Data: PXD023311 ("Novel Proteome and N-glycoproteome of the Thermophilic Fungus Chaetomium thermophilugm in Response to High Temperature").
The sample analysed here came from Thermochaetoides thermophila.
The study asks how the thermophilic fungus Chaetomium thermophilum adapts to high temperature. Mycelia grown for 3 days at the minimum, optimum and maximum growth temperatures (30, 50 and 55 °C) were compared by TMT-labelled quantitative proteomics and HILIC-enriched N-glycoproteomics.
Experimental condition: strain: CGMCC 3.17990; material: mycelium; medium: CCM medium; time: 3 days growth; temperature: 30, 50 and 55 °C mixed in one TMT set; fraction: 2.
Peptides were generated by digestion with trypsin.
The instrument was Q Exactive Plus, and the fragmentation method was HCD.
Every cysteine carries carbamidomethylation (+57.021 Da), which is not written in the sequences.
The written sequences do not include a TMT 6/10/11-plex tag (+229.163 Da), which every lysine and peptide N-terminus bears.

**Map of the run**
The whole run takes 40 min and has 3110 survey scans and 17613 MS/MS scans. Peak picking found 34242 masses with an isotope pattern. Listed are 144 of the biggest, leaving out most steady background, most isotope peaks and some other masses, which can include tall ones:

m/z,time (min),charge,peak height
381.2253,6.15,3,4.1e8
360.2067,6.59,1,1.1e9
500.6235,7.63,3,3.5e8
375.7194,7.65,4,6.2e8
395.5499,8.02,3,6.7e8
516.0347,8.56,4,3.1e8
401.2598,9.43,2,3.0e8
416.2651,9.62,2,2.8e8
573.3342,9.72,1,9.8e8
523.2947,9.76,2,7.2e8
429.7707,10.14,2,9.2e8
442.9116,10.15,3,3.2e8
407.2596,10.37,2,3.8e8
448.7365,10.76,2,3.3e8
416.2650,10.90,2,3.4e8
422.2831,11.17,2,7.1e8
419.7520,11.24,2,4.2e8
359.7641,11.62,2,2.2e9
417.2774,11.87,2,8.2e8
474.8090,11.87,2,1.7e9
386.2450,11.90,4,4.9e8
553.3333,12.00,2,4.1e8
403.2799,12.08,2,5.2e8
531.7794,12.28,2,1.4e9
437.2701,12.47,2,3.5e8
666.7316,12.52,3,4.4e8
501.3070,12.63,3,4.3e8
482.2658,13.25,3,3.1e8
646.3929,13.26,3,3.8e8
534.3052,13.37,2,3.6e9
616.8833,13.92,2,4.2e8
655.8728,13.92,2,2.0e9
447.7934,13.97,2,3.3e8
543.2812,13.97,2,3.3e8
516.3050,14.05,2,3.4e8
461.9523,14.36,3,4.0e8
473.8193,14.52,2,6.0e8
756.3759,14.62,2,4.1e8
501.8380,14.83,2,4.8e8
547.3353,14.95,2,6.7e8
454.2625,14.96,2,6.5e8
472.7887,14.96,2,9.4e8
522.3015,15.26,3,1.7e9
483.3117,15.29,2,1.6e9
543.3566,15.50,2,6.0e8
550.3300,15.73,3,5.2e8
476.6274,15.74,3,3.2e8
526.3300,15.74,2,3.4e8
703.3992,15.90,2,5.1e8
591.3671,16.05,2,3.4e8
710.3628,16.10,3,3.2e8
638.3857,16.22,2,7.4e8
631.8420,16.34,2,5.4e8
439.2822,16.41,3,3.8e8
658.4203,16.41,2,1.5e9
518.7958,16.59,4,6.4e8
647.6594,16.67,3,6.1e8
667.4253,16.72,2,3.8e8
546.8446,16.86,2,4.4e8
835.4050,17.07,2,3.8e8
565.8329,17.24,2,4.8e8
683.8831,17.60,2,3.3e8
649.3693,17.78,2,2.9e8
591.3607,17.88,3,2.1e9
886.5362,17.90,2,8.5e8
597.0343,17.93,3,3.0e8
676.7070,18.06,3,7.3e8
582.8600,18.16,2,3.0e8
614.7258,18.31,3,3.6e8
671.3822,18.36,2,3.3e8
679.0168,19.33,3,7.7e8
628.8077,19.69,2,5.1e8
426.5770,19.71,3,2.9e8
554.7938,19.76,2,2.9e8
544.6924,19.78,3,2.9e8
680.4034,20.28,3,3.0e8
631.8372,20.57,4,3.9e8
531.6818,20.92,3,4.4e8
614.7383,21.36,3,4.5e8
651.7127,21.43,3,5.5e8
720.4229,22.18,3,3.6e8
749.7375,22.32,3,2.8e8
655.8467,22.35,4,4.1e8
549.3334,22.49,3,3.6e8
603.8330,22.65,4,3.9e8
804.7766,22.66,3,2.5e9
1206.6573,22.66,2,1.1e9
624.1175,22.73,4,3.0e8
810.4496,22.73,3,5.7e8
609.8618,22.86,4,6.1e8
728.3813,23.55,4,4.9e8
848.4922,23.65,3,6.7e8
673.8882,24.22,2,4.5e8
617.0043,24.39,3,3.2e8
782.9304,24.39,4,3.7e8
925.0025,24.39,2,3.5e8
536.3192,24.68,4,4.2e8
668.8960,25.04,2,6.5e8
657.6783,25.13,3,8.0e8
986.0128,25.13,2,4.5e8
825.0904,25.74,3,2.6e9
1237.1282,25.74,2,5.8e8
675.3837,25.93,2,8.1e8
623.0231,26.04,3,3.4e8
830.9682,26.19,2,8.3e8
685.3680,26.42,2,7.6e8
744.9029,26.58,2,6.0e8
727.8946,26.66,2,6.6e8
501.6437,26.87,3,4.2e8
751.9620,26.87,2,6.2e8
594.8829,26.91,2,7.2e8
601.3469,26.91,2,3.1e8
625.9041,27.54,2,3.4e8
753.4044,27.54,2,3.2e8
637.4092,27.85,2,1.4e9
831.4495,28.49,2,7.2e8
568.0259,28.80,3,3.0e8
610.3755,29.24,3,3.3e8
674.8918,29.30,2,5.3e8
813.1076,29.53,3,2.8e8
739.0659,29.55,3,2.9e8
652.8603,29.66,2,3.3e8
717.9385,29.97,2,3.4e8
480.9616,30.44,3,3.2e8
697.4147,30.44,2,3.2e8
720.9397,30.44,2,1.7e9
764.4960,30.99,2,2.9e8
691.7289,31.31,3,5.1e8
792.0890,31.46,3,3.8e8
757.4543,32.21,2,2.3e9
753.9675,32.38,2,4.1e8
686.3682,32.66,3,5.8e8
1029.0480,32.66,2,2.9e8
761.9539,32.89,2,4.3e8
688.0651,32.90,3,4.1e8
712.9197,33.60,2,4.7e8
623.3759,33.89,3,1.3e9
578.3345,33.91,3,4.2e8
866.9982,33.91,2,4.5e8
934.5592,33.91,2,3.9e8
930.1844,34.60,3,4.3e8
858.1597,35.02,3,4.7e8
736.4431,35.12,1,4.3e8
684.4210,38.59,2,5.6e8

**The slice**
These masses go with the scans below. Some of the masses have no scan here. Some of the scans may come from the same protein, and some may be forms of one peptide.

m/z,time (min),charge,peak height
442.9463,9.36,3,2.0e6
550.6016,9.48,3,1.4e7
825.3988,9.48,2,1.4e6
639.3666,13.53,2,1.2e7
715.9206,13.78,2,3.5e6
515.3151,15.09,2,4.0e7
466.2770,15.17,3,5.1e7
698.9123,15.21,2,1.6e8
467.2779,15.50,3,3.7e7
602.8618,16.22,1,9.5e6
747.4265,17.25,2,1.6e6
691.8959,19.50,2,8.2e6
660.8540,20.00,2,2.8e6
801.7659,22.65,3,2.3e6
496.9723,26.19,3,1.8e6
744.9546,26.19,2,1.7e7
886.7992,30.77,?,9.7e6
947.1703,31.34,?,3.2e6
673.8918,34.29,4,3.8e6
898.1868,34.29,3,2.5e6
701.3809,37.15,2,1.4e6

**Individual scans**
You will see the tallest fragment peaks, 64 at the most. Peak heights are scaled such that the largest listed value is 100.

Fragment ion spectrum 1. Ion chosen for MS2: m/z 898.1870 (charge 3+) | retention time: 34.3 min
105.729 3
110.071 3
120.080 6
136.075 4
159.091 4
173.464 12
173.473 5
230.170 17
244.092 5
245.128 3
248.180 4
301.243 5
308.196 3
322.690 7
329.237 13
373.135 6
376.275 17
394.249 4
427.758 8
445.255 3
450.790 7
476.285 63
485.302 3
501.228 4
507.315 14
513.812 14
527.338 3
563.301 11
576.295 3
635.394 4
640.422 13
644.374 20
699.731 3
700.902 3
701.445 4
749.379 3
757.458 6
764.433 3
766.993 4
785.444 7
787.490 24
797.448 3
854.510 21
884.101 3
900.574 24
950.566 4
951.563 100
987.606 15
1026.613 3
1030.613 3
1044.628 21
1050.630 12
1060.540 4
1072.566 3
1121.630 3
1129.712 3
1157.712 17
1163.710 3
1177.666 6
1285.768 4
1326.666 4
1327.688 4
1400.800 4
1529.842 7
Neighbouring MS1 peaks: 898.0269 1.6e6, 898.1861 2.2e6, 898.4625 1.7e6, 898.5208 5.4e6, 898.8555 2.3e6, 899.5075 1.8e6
Identified fragments:
376.275 → y1
507.315 → y2
644.374 → y3
322.690 → y3²⁺
757.458 → y4
854.510 → y5
427.758 → y5²⁺
951.563 → y6
476.285 → y6²⁺
1050.630 → y7
1163.710 → y8
329.237 → b1
527.338 → b3
640.422 → b4
787.490 → b5
900.574 → b6
987.606 → b7
1044.628 → b8
1157.712 → b9
1285.768 → b10
1400.800 → b11
1529.842 → b12
1026.613 → b8-H2O
301.243 → a1
1129.712 → a9
244.092 → internal-QD
308.196 → internal-PPI
373.135 → internal-QDE
445.255 → internal-PPIH
576.295 → internal-PPIHM
110.071 → imm. H
120.080 → imm. F
230.170 → cleaved tag
Suggested sequence: VPTLFLSGLQDEIVPPIHMK
P(correct): 99%
Alternatives: -

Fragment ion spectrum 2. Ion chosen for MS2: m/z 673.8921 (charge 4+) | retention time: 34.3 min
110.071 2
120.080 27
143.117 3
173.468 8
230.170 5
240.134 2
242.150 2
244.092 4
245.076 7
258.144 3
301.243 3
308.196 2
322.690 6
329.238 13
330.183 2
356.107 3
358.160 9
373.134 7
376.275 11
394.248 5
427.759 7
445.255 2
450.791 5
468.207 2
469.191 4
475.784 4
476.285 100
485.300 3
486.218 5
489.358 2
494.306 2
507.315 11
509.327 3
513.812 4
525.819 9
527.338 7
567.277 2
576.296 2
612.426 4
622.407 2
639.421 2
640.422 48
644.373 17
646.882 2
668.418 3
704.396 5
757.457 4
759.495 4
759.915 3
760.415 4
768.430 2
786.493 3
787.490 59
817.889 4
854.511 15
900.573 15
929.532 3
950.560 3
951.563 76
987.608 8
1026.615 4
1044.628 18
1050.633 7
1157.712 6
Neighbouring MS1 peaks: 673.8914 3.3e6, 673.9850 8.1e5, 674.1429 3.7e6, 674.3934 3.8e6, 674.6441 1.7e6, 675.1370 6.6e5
The same neutral mass as scan 1, at another charge and at about the same time. Recurring here: scan 1's y3, y3²⁺, y4, y5, y5²⁺, y6, y6²⁺ and y7.
Identified fragments:
376.275 → y1
507.315 → y2
644.373 → y3
322.690 → y3²⁺
757.457 → y4
854.511 → y5
427.759 → y5²⁺
951.563 → y6
476.285 → y6²⁺
1050.633 → y7
525.819 → y7²⁺
646.882 → y9²⁺
704.396 → y10²⁺
768.430 → y11²⁺
329.238 → b1
527.338 → b3
640.422 → b4
787.490 → b5
900.573 → b6
987.608 → b7
1044.628 → b8
1157.712 → b9
759.915 → y11-NH3²⁺
509.327 → b3-H2O
622.407 → b4-H2O
1026.615 → b8-H2O
301.243 → a1
612.426 → a4
759.495 → a5
240.134 → internal-LSG-H2O
242.150 → internal-LQ
244.092 → internal-QD
245.076 → internal-DE
258.144 → internal-LSG
308.196 → internal-PPI
358.160 → internal-DEI
373.134 → internal-QDE
445.255 → internal-PPIH
486.218 → internal-LQDE
576.296 → internal-PPIHM
110.071 → imm. H
120.080 → imm. F
230.170 → cleaved tag
760.415 → y11-NH3²⁺+i
Suggested sequence: VPTLFLSGLQDEIVPPIHMK
P(correct): 99%
Alternatives: -

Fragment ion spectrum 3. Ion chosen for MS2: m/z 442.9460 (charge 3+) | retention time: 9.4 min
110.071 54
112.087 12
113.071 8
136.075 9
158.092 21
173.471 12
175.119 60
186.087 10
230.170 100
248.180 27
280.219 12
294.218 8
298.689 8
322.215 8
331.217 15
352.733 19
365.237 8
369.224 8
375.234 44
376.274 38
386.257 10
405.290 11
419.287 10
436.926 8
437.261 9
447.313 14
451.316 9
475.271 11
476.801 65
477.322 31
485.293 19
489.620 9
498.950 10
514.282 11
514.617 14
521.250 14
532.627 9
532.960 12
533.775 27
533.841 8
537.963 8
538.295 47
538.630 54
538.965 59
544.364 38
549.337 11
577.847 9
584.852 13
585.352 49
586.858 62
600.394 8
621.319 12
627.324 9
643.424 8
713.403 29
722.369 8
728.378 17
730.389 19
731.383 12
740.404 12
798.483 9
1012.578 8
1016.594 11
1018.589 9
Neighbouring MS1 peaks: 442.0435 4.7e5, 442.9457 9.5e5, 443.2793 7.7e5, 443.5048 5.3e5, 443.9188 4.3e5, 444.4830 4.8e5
Identified fragments:
175.119 → y1
375.234 → y3
627.324 → y5
740.404 → y6
294.218 → b1²⁺
419.287 → b3²⁺
476.801 → b4²⁺
158.092 → y1-NH3
110.071 → imm. H
112.087 → imm. R-NH3
230.170 → cleaved tag
Suggested sequence: KLHDLSR
P(correct): 95%
Alternatives: -

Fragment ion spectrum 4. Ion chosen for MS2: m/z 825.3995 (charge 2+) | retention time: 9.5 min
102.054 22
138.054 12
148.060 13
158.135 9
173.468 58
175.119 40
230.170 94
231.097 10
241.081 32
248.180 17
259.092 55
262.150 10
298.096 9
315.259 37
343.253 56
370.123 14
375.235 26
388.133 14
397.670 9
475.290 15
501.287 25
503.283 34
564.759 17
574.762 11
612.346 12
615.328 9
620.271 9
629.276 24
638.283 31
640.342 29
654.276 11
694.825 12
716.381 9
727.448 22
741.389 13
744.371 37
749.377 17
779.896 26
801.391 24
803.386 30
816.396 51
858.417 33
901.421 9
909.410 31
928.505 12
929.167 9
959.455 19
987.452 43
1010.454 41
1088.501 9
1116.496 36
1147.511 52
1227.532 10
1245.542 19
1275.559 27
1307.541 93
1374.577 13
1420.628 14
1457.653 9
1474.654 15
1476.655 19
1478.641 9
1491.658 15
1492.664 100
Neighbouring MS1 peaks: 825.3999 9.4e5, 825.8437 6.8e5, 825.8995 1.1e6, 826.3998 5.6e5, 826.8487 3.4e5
Identified fragments:
175.119 → y1
262.150 → y2
375.235 → y3
749.377 → y7
909.410 → y8
1010.454 → y9
1147.511 → y10
1307.541 → y11
654.276 → y11²⁺
343.253 → b1
503.283 → b2
640.342 → b3
741.389 → b4
901.421 → b5
1275.559 → b9
638.283 → b9²⁺
694.825 → b10²⁺
564.759 → b8-H2O²⁺
629.276 → b9-H2O²⁺
315.259 → a1
475.290 → a2
612.346 → a3
816.396 → parent-H2O²⁺
231.097 → internal-TE
298.096 → internal-CH
102.054 → imm. E
230.170 → cleaved tag
Suggested sequence: ICHTCGSTELSR
P(correct): 99%
Alternatives: -

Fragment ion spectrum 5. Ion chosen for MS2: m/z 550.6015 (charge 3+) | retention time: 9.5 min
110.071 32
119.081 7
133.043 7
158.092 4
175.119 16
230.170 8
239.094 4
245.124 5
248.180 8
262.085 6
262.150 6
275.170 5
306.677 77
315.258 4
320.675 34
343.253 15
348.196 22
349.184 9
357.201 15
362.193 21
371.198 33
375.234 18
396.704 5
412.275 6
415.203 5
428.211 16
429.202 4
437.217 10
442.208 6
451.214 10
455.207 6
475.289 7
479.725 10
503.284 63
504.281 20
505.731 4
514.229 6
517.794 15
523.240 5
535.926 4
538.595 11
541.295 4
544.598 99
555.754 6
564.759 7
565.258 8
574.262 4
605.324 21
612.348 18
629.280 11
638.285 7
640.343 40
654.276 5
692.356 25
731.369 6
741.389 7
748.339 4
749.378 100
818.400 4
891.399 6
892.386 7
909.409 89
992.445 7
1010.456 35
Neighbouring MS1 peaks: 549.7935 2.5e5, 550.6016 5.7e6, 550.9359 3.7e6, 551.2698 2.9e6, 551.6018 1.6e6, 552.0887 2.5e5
The same neutral mass as scan 4, in a different charge state and at about the same time. The peaks in common include scan 4's b9²⁺, y1, y2, y3, y7, y8, y9 and y11²⁺.
Identified fragments:
175.119 → y1
262.150 → y2
375.234 → y3
504.281 → y4
605.324 → y5
692.356 → y6
749.378 → y7
909.409 → y8
455.207 → y8²⁺
1010.456 → y9
505.731 → y9²⁺
574.262 → y10²⁺
654.276 → y11²⁺
343.253 → b1
503.284 → b2
640.343 → b3
320.675 → b3²⁺
741.389 → b4
371.198 → b4²⁺
451.214 → b5²⁺
479.725 → b6²⁺
523.240 → b7²⁺
638.285 → b9²⁺
158.092 → y1-NH3
245.124 → y2-NH3
731.369 → y7-H2O
891.399 → y8-H2O
892.386 → y8-NH3
992.445 → y9-H2O
565.258 → y10-H2O²⁺
362.193 → b4-H2O²⁺
442.208 → b5-H2O²⁺
564.759 → b8-H2O²⁺
629.280 → b9-H2O²⁺
315.258 → a1
475.289 → a2
612.348 → a3
544.598 → parent-H2O³⁺
262.085 → internal-TC
110.071 → imm. H
133.043 → imm. C(cam)
230.170 → cleaved tag
Suggested sequence: ICHTCGSTELSR
P(correct): 99%
Alternatives: -

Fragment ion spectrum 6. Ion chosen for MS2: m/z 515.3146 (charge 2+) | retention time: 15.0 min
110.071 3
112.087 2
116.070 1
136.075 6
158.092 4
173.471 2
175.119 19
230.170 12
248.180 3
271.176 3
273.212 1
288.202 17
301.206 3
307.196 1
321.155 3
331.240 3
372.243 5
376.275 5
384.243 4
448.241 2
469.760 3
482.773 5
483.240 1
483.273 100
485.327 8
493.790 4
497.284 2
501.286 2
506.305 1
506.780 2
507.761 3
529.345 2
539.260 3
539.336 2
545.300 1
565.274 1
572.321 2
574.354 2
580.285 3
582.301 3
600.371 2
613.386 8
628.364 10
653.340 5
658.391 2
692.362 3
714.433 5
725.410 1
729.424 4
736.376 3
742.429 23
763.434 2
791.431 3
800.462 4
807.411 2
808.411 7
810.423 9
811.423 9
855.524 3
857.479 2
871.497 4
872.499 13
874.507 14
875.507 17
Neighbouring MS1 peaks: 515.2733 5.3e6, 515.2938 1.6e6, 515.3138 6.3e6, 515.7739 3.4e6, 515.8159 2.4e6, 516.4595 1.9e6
Identified fragments:
175.119 → y1
288.202 → y2
545.300 → y4
658.391 → y5
729.424 → y6
301.206 → b1
372.243 → b2
485.327 → b3
613.386 → b4
742.429 → b5
158.092 → y1-NH3
271.176 → y2-NH3
273.212 → a1
714.433 → a5
506.305 → parent-H2O²⁺
112.087 → imm. R-NH3
230.170 → cleaved tag
Suggested sequence: AAIQELR
P(correct): 99%
Alternatives: -

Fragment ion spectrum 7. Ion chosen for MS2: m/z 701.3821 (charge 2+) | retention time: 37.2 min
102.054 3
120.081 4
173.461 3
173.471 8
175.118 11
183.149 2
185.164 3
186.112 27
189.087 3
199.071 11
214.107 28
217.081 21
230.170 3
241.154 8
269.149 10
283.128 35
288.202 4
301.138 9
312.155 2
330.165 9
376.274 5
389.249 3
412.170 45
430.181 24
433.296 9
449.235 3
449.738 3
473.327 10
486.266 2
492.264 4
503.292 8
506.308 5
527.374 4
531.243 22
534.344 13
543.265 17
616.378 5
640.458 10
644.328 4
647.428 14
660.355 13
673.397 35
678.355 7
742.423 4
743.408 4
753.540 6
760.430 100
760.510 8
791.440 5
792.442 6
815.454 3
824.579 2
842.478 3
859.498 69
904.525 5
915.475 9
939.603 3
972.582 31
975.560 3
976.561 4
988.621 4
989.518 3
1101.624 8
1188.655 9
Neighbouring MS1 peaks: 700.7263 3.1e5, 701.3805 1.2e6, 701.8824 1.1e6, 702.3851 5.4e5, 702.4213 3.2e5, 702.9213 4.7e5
Identified fragments: no assignments
Suggested sequence: unassigned

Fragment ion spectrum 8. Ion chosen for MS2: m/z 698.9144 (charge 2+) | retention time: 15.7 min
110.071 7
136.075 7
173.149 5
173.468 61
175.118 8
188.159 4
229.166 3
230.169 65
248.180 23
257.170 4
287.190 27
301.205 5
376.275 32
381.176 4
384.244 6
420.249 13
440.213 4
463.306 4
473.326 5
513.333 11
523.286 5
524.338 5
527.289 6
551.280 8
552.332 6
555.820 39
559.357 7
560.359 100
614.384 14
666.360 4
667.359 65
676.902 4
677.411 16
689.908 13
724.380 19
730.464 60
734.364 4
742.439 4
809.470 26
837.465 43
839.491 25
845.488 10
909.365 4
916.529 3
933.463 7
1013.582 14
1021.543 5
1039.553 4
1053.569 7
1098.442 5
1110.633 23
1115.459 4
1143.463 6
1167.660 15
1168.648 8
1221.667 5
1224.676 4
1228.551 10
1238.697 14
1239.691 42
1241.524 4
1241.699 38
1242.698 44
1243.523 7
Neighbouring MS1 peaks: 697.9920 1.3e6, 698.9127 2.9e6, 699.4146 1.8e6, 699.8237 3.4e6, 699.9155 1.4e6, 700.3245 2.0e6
Identified fragments:
376.275 → y1
463.306 → y2
560.359 → y3
730.464 → y5
845.488 → y6
916.529 → y7
1013.582 → y8
1110.633 → y9
555.820 → y9²⁺
287.190 → b1
384.244 → b2
552.332 → b4
667.359 → b5
724.380 → b6
837.465 → b7
1021.543 → b9
524.338 → a4
809.470 → a7
689.908 → parent-H2O²⁺
381.176 → internal-PPAD
551.280 → internal-PPADGI
230.169 → cleaved tag
Suggested sequence: GPPADGIPSK
P(correct): 99%
Alternatives: -

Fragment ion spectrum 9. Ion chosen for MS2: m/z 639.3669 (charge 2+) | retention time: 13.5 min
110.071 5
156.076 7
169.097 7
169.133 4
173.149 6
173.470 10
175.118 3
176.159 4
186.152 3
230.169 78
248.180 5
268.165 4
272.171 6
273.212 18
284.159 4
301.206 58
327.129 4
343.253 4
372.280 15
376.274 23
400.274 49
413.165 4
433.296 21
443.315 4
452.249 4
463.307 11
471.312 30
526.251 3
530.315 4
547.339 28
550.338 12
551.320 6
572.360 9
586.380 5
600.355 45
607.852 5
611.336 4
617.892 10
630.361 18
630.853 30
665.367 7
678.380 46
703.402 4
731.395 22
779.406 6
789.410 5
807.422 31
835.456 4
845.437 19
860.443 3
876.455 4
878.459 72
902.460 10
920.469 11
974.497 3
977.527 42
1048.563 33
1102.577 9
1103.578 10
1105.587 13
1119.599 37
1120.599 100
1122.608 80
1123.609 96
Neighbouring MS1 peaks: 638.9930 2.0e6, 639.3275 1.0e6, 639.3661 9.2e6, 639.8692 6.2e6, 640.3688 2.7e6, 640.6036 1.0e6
Identified fragments:
376.274 → y1
433.296 → y2
547.339 → y3
678.380 → y4
807.422 → y5
878.459 → y6
977.527 → y7
301.206 → b1
400.274 → b2
471.312 → b3
600.355 → b4
731.395 → b5
845.437 → b6
902.460 → b7
530.315 → y3-NH3
789.410 → y5-H2O
860.443 → y6-H2O
273.212 → a1
372.280 → a2
443.315 → a3
572.360 → a4
703.402 → a5
630.361 → parent-H2O²⁺
630.853 → parent-NH3²⁺
230.169 → cleaved tag
Suggested sequence: AVAEMNGK
P(correct): 99%
Alternatives: -

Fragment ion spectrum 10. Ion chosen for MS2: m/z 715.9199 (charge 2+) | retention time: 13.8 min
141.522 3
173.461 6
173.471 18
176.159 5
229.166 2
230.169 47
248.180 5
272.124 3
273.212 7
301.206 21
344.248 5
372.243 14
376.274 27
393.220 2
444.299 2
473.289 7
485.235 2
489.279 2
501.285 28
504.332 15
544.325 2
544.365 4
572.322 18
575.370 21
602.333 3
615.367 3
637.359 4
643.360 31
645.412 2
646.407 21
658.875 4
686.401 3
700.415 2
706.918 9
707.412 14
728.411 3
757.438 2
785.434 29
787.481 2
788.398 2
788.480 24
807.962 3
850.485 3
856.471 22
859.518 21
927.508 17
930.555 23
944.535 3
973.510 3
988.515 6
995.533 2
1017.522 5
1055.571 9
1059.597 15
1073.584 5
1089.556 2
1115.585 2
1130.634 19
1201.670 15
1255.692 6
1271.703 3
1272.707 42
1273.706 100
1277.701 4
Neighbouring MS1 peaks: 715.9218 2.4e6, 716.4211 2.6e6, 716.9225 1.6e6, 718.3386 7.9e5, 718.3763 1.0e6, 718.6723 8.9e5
Identified fragments:
376.274 → y1
504.332 → y2
575.370 → y3
646.407 → y4
788.480 → y6
859.518 → y7
930.555 → y8
1059.597 → y9
1130.634 → y10
301.206 → b1
372.243 → b2
501.285 → b3
572.322 → b4
643.360 → b5
785.434 → b7
856.471 → b8
927.508 → b9
1055.571 → b10
700.415 → y5-NH3
273.212 → a1
344.248 → a2
473.289 → a3
544.325 → a4
615.367 → a5
757.438 → a7
706.918 → parent-H2O²⁺
707.412 → parent-NH3²⁺
272.124 → internal-AEA
230.169 → cleaved tag
Suggested sequence: AAEAAAAAAQK
P(correct): 99%
Alternatives: -

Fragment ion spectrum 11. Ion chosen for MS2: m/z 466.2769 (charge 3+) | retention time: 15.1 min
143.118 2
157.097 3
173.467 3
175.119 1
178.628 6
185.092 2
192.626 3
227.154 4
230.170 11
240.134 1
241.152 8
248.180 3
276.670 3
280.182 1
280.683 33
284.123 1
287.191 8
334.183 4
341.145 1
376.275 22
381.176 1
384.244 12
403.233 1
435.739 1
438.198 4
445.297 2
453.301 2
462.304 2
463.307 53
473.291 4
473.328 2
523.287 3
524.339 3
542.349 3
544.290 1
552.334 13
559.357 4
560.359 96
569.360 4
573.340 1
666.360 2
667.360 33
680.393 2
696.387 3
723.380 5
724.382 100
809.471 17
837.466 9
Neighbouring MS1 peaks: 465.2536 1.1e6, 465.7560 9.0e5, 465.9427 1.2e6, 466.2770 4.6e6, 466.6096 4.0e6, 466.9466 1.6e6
Same neutral mass as scan 8, in a different charge state. Recurring here: scan 8's b2, b4, b5, b6, b7, y1, y2 and y3.
Identified fragments:
376.275 → y1
463.307 → y2
560.359 → y3
280.683 → y3²⁺
287.191 → b1
384.244 → b2
552.334 → b4
667.360 → b5
724.382 → b6
837.466 → b7
445.297 → y2-H2O
542.349 → y3-H2O
453.301 → a3
524.339 → a4
696.387 → a6
809.471 → a7
157.097 → internal-PS-CO
185.092 → internal-PS
284.123 → internal-PAD
341.145 → internal-PADG
381.176 → internal-PPAD
438.198 → internal-PPADG
230.170 → cleaved tag
Suggested sequence: GPPADGIPSK
P(correct): 99%
Alternatives: -

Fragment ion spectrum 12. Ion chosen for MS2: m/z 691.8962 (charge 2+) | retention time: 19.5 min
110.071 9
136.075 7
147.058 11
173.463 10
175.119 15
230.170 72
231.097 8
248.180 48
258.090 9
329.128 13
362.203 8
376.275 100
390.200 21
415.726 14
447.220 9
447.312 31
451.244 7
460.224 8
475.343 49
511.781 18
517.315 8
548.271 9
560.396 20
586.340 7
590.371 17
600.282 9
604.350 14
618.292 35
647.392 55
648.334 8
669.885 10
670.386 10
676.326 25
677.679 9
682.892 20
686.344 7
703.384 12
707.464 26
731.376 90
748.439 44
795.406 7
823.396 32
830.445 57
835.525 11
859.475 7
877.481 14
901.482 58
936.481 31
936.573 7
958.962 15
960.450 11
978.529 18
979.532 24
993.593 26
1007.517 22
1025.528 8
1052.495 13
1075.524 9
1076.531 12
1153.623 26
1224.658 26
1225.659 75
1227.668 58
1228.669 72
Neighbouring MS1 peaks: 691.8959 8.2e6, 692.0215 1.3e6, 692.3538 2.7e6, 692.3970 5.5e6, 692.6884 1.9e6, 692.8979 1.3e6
Identified fragments:
376.275 → y1
447.312 → y2
560.396 → y3
707.464 → y4
835.525 → y5
936.573 → y6
993.593 → y7
390.200 → b1
447.220 → b2
548.271 → b3
676.326 → b4
823.396 → b5
936.481 → b6
1007.517 → b7
362.203 → a1
648.334 → a4
795.406 → a5
682.892 → parent-H2O²⁺
230.170 → cleaved tag
Suggested sequence: CGTQFLAK
P(correct): 99%
Alternatives: -

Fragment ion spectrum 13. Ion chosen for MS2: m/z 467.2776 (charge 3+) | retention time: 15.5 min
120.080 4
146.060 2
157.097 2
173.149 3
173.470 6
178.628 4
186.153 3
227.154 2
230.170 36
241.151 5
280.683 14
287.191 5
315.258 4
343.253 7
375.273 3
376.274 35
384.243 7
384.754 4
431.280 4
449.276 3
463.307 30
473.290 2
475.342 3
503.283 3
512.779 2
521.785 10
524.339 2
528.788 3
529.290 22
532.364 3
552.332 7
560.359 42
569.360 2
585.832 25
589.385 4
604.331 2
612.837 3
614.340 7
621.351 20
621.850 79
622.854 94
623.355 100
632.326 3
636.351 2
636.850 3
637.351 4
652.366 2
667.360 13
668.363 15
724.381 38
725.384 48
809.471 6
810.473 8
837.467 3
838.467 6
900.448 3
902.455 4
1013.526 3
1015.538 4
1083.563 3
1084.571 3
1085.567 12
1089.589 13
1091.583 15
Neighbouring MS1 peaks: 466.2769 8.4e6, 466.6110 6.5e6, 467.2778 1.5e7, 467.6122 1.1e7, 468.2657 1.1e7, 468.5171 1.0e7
Identified fragments:
376.274 → y1
463.307 → y2
560.359 → y3
280.683 → y3²⁺
287.191 → b1
384.243 → b2
552.332 → b4
667.360 → b5
724.381 → b6
837.467 → b7
524.339 → a4
809.471 → a7
230.170 → cleaved tag
668.363 → b5+i
725.384 → b6+i
810.473 → a7+i
838.467 → b7+i
Suggested sequence: GPPADGIPSK selected as M+3
P(correct): 90%
Alternatives: -

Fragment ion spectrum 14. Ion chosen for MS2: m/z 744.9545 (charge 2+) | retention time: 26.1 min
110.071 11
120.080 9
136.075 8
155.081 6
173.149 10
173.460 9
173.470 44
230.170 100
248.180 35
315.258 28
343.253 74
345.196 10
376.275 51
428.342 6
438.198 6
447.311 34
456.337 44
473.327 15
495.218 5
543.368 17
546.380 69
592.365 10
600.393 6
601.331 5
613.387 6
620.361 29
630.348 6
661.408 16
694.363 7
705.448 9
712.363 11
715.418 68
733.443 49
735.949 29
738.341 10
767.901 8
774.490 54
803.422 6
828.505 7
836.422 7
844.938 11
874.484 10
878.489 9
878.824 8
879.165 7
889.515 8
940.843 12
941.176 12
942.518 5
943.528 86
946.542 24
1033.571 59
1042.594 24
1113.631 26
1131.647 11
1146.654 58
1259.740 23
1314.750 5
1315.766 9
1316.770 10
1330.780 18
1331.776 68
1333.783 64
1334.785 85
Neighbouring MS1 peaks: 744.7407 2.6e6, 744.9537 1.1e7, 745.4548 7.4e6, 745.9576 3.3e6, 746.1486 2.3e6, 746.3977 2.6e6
Identified fragments:
376.275 → y1
447.311 → y2
546.380 → y3
661.408 → y4
774.490 → y5
889.515 → y6
946.542 → y7
1033.571 → y8
1146.654 → y9
343.253 → b1
456.337 → b2
543.368 → b3
600.393 → b4
715.418 → b5
828.505 → b6
943.528 → b7
1042.594 → b8
1113.631 → b9
315.258 → a1
428.342 → a2
735.949 → parent-H2O²⁺
230.170 → cleaved tag
Suggested sequence: LLSGDLDVAK
P(correct): 99%
Alternatives: -

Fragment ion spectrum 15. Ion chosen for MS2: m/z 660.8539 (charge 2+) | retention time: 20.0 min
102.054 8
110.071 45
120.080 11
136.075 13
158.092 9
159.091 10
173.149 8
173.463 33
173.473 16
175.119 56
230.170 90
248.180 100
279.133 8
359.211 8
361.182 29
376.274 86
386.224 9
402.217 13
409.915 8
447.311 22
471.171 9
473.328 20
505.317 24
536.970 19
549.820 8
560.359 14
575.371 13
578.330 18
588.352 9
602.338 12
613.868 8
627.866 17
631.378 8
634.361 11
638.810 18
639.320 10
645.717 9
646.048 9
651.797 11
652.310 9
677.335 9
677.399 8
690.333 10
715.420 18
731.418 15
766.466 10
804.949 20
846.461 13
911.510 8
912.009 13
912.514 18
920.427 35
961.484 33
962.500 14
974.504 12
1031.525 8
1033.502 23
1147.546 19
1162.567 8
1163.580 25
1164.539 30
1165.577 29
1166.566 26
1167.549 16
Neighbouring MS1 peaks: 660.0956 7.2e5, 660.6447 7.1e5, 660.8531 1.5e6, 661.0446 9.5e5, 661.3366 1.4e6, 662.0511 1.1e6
Identified fragments:
175.119 → y1
631.378 → y5
962.500 → y8
359.211 → b1
690.333 → b4
920.427 → b6
1033.502 → b7
158.092 → y1-NH3
102.054 → imm. E
230.170 → cleaved tag
Suggested sequence: EAMETELIR
P(correct): 90%
Alternatives: -

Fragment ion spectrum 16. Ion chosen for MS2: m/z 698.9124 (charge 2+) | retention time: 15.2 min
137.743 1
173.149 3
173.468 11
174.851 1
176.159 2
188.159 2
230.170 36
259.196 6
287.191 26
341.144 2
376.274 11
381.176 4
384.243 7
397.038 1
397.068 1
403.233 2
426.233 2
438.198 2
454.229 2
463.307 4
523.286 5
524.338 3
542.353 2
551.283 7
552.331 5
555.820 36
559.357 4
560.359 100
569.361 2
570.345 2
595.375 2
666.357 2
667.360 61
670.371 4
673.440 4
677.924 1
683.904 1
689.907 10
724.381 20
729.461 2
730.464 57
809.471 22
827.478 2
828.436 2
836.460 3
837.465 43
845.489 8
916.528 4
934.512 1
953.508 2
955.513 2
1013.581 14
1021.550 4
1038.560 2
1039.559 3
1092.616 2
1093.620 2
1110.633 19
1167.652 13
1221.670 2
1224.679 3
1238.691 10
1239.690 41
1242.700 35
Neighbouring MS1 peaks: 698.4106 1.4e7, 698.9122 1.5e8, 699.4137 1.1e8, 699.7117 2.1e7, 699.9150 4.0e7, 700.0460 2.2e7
The same neutral mass as scan 11, at another charge and at about the same time. Recurring here: that scan's b2, b4, b5, b6, b7, y1, y2 and y3.
Identified fragments:
376.274 → y1
463.307 → y2
560.359 → y3
673.440 → y4
730.464 → y5
845.489 → y6
916.528 → y7
1013.581 → y8
1110.633 → y9
555.820 → y9²⁺
287.191 → b1
384.243 → b2
552.331 → b4
667.360 → b5
724.381 → b6
837.465 → b7
934.512 → b8
1021.550 → b9
542.353 → y3-H2O
827.478 → y6-H2O
1092.616 → y9-H2O
259.196 → a1
524.338 → a4
809.471 → a7
689.907 → parent-H2O²⁺
341.144 → internal-PADG
381.176 → internal-PPAD
438.198 → internal-PPADG
454.229 → internal-PADGI
551.283 → internal-PPADGI
230.170 → cleaved tag
1093.620 → y9-H2O+i
Suggested sequence: GPPADGIPSK
P(correct): 99%
Alternatives: -

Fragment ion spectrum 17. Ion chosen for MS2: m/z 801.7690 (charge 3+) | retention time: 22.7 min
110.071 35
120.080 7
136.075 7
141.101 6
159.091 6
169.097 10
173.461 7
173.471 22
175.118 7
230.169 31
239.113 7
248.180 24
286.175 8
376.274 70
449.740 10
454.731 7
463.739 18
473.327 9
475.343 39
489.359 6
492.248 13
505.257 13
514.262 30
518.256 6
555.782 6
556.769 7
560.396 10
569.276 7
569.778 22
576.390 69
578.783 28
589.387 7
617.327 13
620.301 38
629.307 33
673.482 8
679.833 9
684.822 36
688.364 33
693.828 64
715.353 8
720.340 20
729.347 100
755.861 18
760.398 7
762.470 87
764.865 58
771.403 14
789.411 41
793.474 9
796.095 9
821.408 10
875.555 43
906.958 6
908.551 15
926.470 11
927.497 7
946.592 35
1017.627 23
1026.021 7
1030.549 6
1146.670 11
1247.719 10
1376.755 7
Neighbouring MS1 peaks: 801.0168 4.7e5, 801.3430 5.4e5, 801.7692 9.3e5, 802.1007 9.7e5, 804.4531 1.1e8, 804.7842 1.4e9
Identified fragments:
376.274 → y1
475.343 → y2
576.390 → y3
762.470 → y4
875.555 → y5
946.592 → y6
1017.627 → y7
1146.670 → y8
1247.719 → y9
1376.755 → y10
518.256 → b3
617.327 → b4
688.364 → b5
789.411 → b6
926.470 → b7
463.739 → b7²⁺
514.262 → b8²⁺
578.783 → b9²⁺
629.307 → b10²⁺
693.828 → b11²⁺
729.347 → b12²⁺
764.865 → b13²⁺
821.408 → b14²⁺
771.403 → b6-H2O
454.731 → b7-H2O²⁺
505.257 → b8-H2O²⁺
569.778 → b9-H2O²⁺
620.301 → b10-H2O²⁺
684.822 → b11-H2O²⁺
720.340 → b12-H2O²⁺
755.861 → b13-H2O²⁺
239.113 → internal-TH
110.071 → imm. H
159.091 → imm. W
230.169 → cleaved tag
Suggested sequence: GACVATHTETEAALWTVK
P(correct): 90%
Alternatives: -

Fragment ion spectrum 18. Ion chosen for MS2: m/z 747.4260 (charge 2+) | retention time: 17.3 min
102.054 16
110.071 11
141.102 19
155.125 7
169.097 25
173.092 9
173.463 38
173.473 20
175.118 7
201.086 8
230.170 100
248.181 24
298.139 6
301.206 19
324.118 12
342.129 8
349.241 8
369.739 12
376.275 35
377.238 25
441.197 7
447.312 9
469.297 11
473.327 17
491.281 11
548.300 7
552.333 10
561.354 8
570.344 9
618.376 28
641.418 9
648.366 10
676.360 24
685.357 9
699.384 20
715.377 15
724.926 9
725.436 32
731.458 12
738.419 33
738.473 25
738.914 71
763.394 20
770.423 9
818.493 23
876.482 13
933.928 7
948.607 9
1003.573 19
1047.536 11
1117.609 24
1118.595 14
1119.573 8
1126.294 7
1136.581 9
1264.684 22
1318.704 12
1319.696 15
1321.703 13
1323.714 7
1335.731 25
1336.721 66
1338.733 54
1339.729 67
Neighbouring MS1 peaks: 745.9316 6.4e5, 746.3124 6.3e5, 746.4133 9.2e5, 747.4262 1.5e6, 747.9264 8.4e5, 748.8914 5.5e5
Identified fragments:
376.275 → y1
447.312 → y2
561.354 → y3
618.376 → y4
731.458 → y5
818.493 → y6
1003.573 → y8
1117.609 → y9
377.238 → b1
491.281 → b2
548.300 → b3
676.360 → b4
763.394 → b5
876.482 → b6
1047.536 → b8
349.241 → a1
648.366 → a4
738.419 → parent-H2O²⁺
738.914 → parent-NH3²⁺
230.170 → cleaved tag
Suggested sequence: FNGQSLGNAK
P(correct): 99%
Alternatives: -

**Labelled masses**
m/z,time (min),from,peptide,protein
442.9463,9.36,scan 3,KLHDLSR,Serine aminopeptidase S33 domain-containing protein (G0SCC7)
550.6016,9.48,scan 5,ICHTCGSTELSR,dynamin GTPase (G0SER5)
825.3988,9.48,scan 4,ICHTCGSTELSR,dynamin GTPase (G0SER5)
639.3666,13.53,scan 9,AVAEMNGK,RRM domain-containing protein (G0S6C7)
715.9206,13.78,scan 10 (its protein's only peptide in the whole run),AAEAAAAAAQK,Small EDRK-rich factor-like N-terminal domain-containing protein (G0S020) (rests on one peptide)
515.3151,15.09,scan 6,AAIQELR,AP complex subunit beta (G0S302)
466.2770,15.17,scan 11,GPPADGIPSK,RRM domain-containing protein (G0S6C7)
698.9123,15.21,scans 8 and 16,GPPADGIPSK,RRM domain-containing protein (G0S6C7)
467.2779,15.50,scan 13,GPPADGIPSK selected as M+3,RRM domain-containing protein (G0S6C7)
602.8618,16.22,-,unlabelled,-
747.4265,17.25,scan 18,FNGQSLGNAK,dynamin GTPase (G0SER5)
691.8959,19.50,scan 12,CGTQFLAK,dynamin GTPase (G0SER5)
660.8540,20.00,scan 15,EAMETELIR,dynamin GTPase (G0SER5)
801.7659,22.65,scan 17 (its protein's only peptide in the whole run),GACVATHTETEAALWTVK,Putative antiviral protein (G0RZ51) (rests on one peptide)
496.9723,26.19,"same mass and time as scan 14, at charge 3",LLSGDLDVAK,AP complex subunit beta (G0S302)
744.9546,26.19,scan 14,LLSGDLDVAK,AP complex subunit beta (G0S302)
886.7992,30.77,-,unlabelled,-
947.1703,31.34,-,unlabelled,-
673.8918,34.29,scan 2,VPTLFLSGLQDEIVPPIHMK,Serine aminopeptidase S33 domain-containing protein (G0SCC7)
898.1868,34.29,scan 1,VPTLFLSGLQDEIVPPIHMK,Serine aminopeptidase S33 domain-containing protein (G0SCC7)
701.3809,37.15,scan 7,unlabelled,-

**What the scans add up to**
- Scans 1, 2 and 3: 2 peptides of Serine aminopeptidase S33 domain-containing protein (CTHT_0056750, G0SCC7, Chaetomium thermophilum). These scans cover residues 255-281 of its 329 residues.
- Scans 4, 5, 12, 15 and 18: 4 peptides of dynamin GTPase (CTHT_0059440, G0SER5, Chaetomium thermophilum). These scans cover residues 277-284, 443-454, 602-611 and 697-705 of its 788 residues.
- Scans 6 and 14: 2 peptides of AP complex subunit beta (CTHT_0019150, G0S302, Chaetomium thermophilum). These scans cover residues 531-540 and 597-603 of its 758 residues.
- Scans 8, 9, 11, 13 and 16: 2 peptides of RRM domain-containing protein (CTHT_0034440, G0S6C7, Chaetomium thermophilum). These scans cover residues 232-241 and 311-318 of its 369 residues.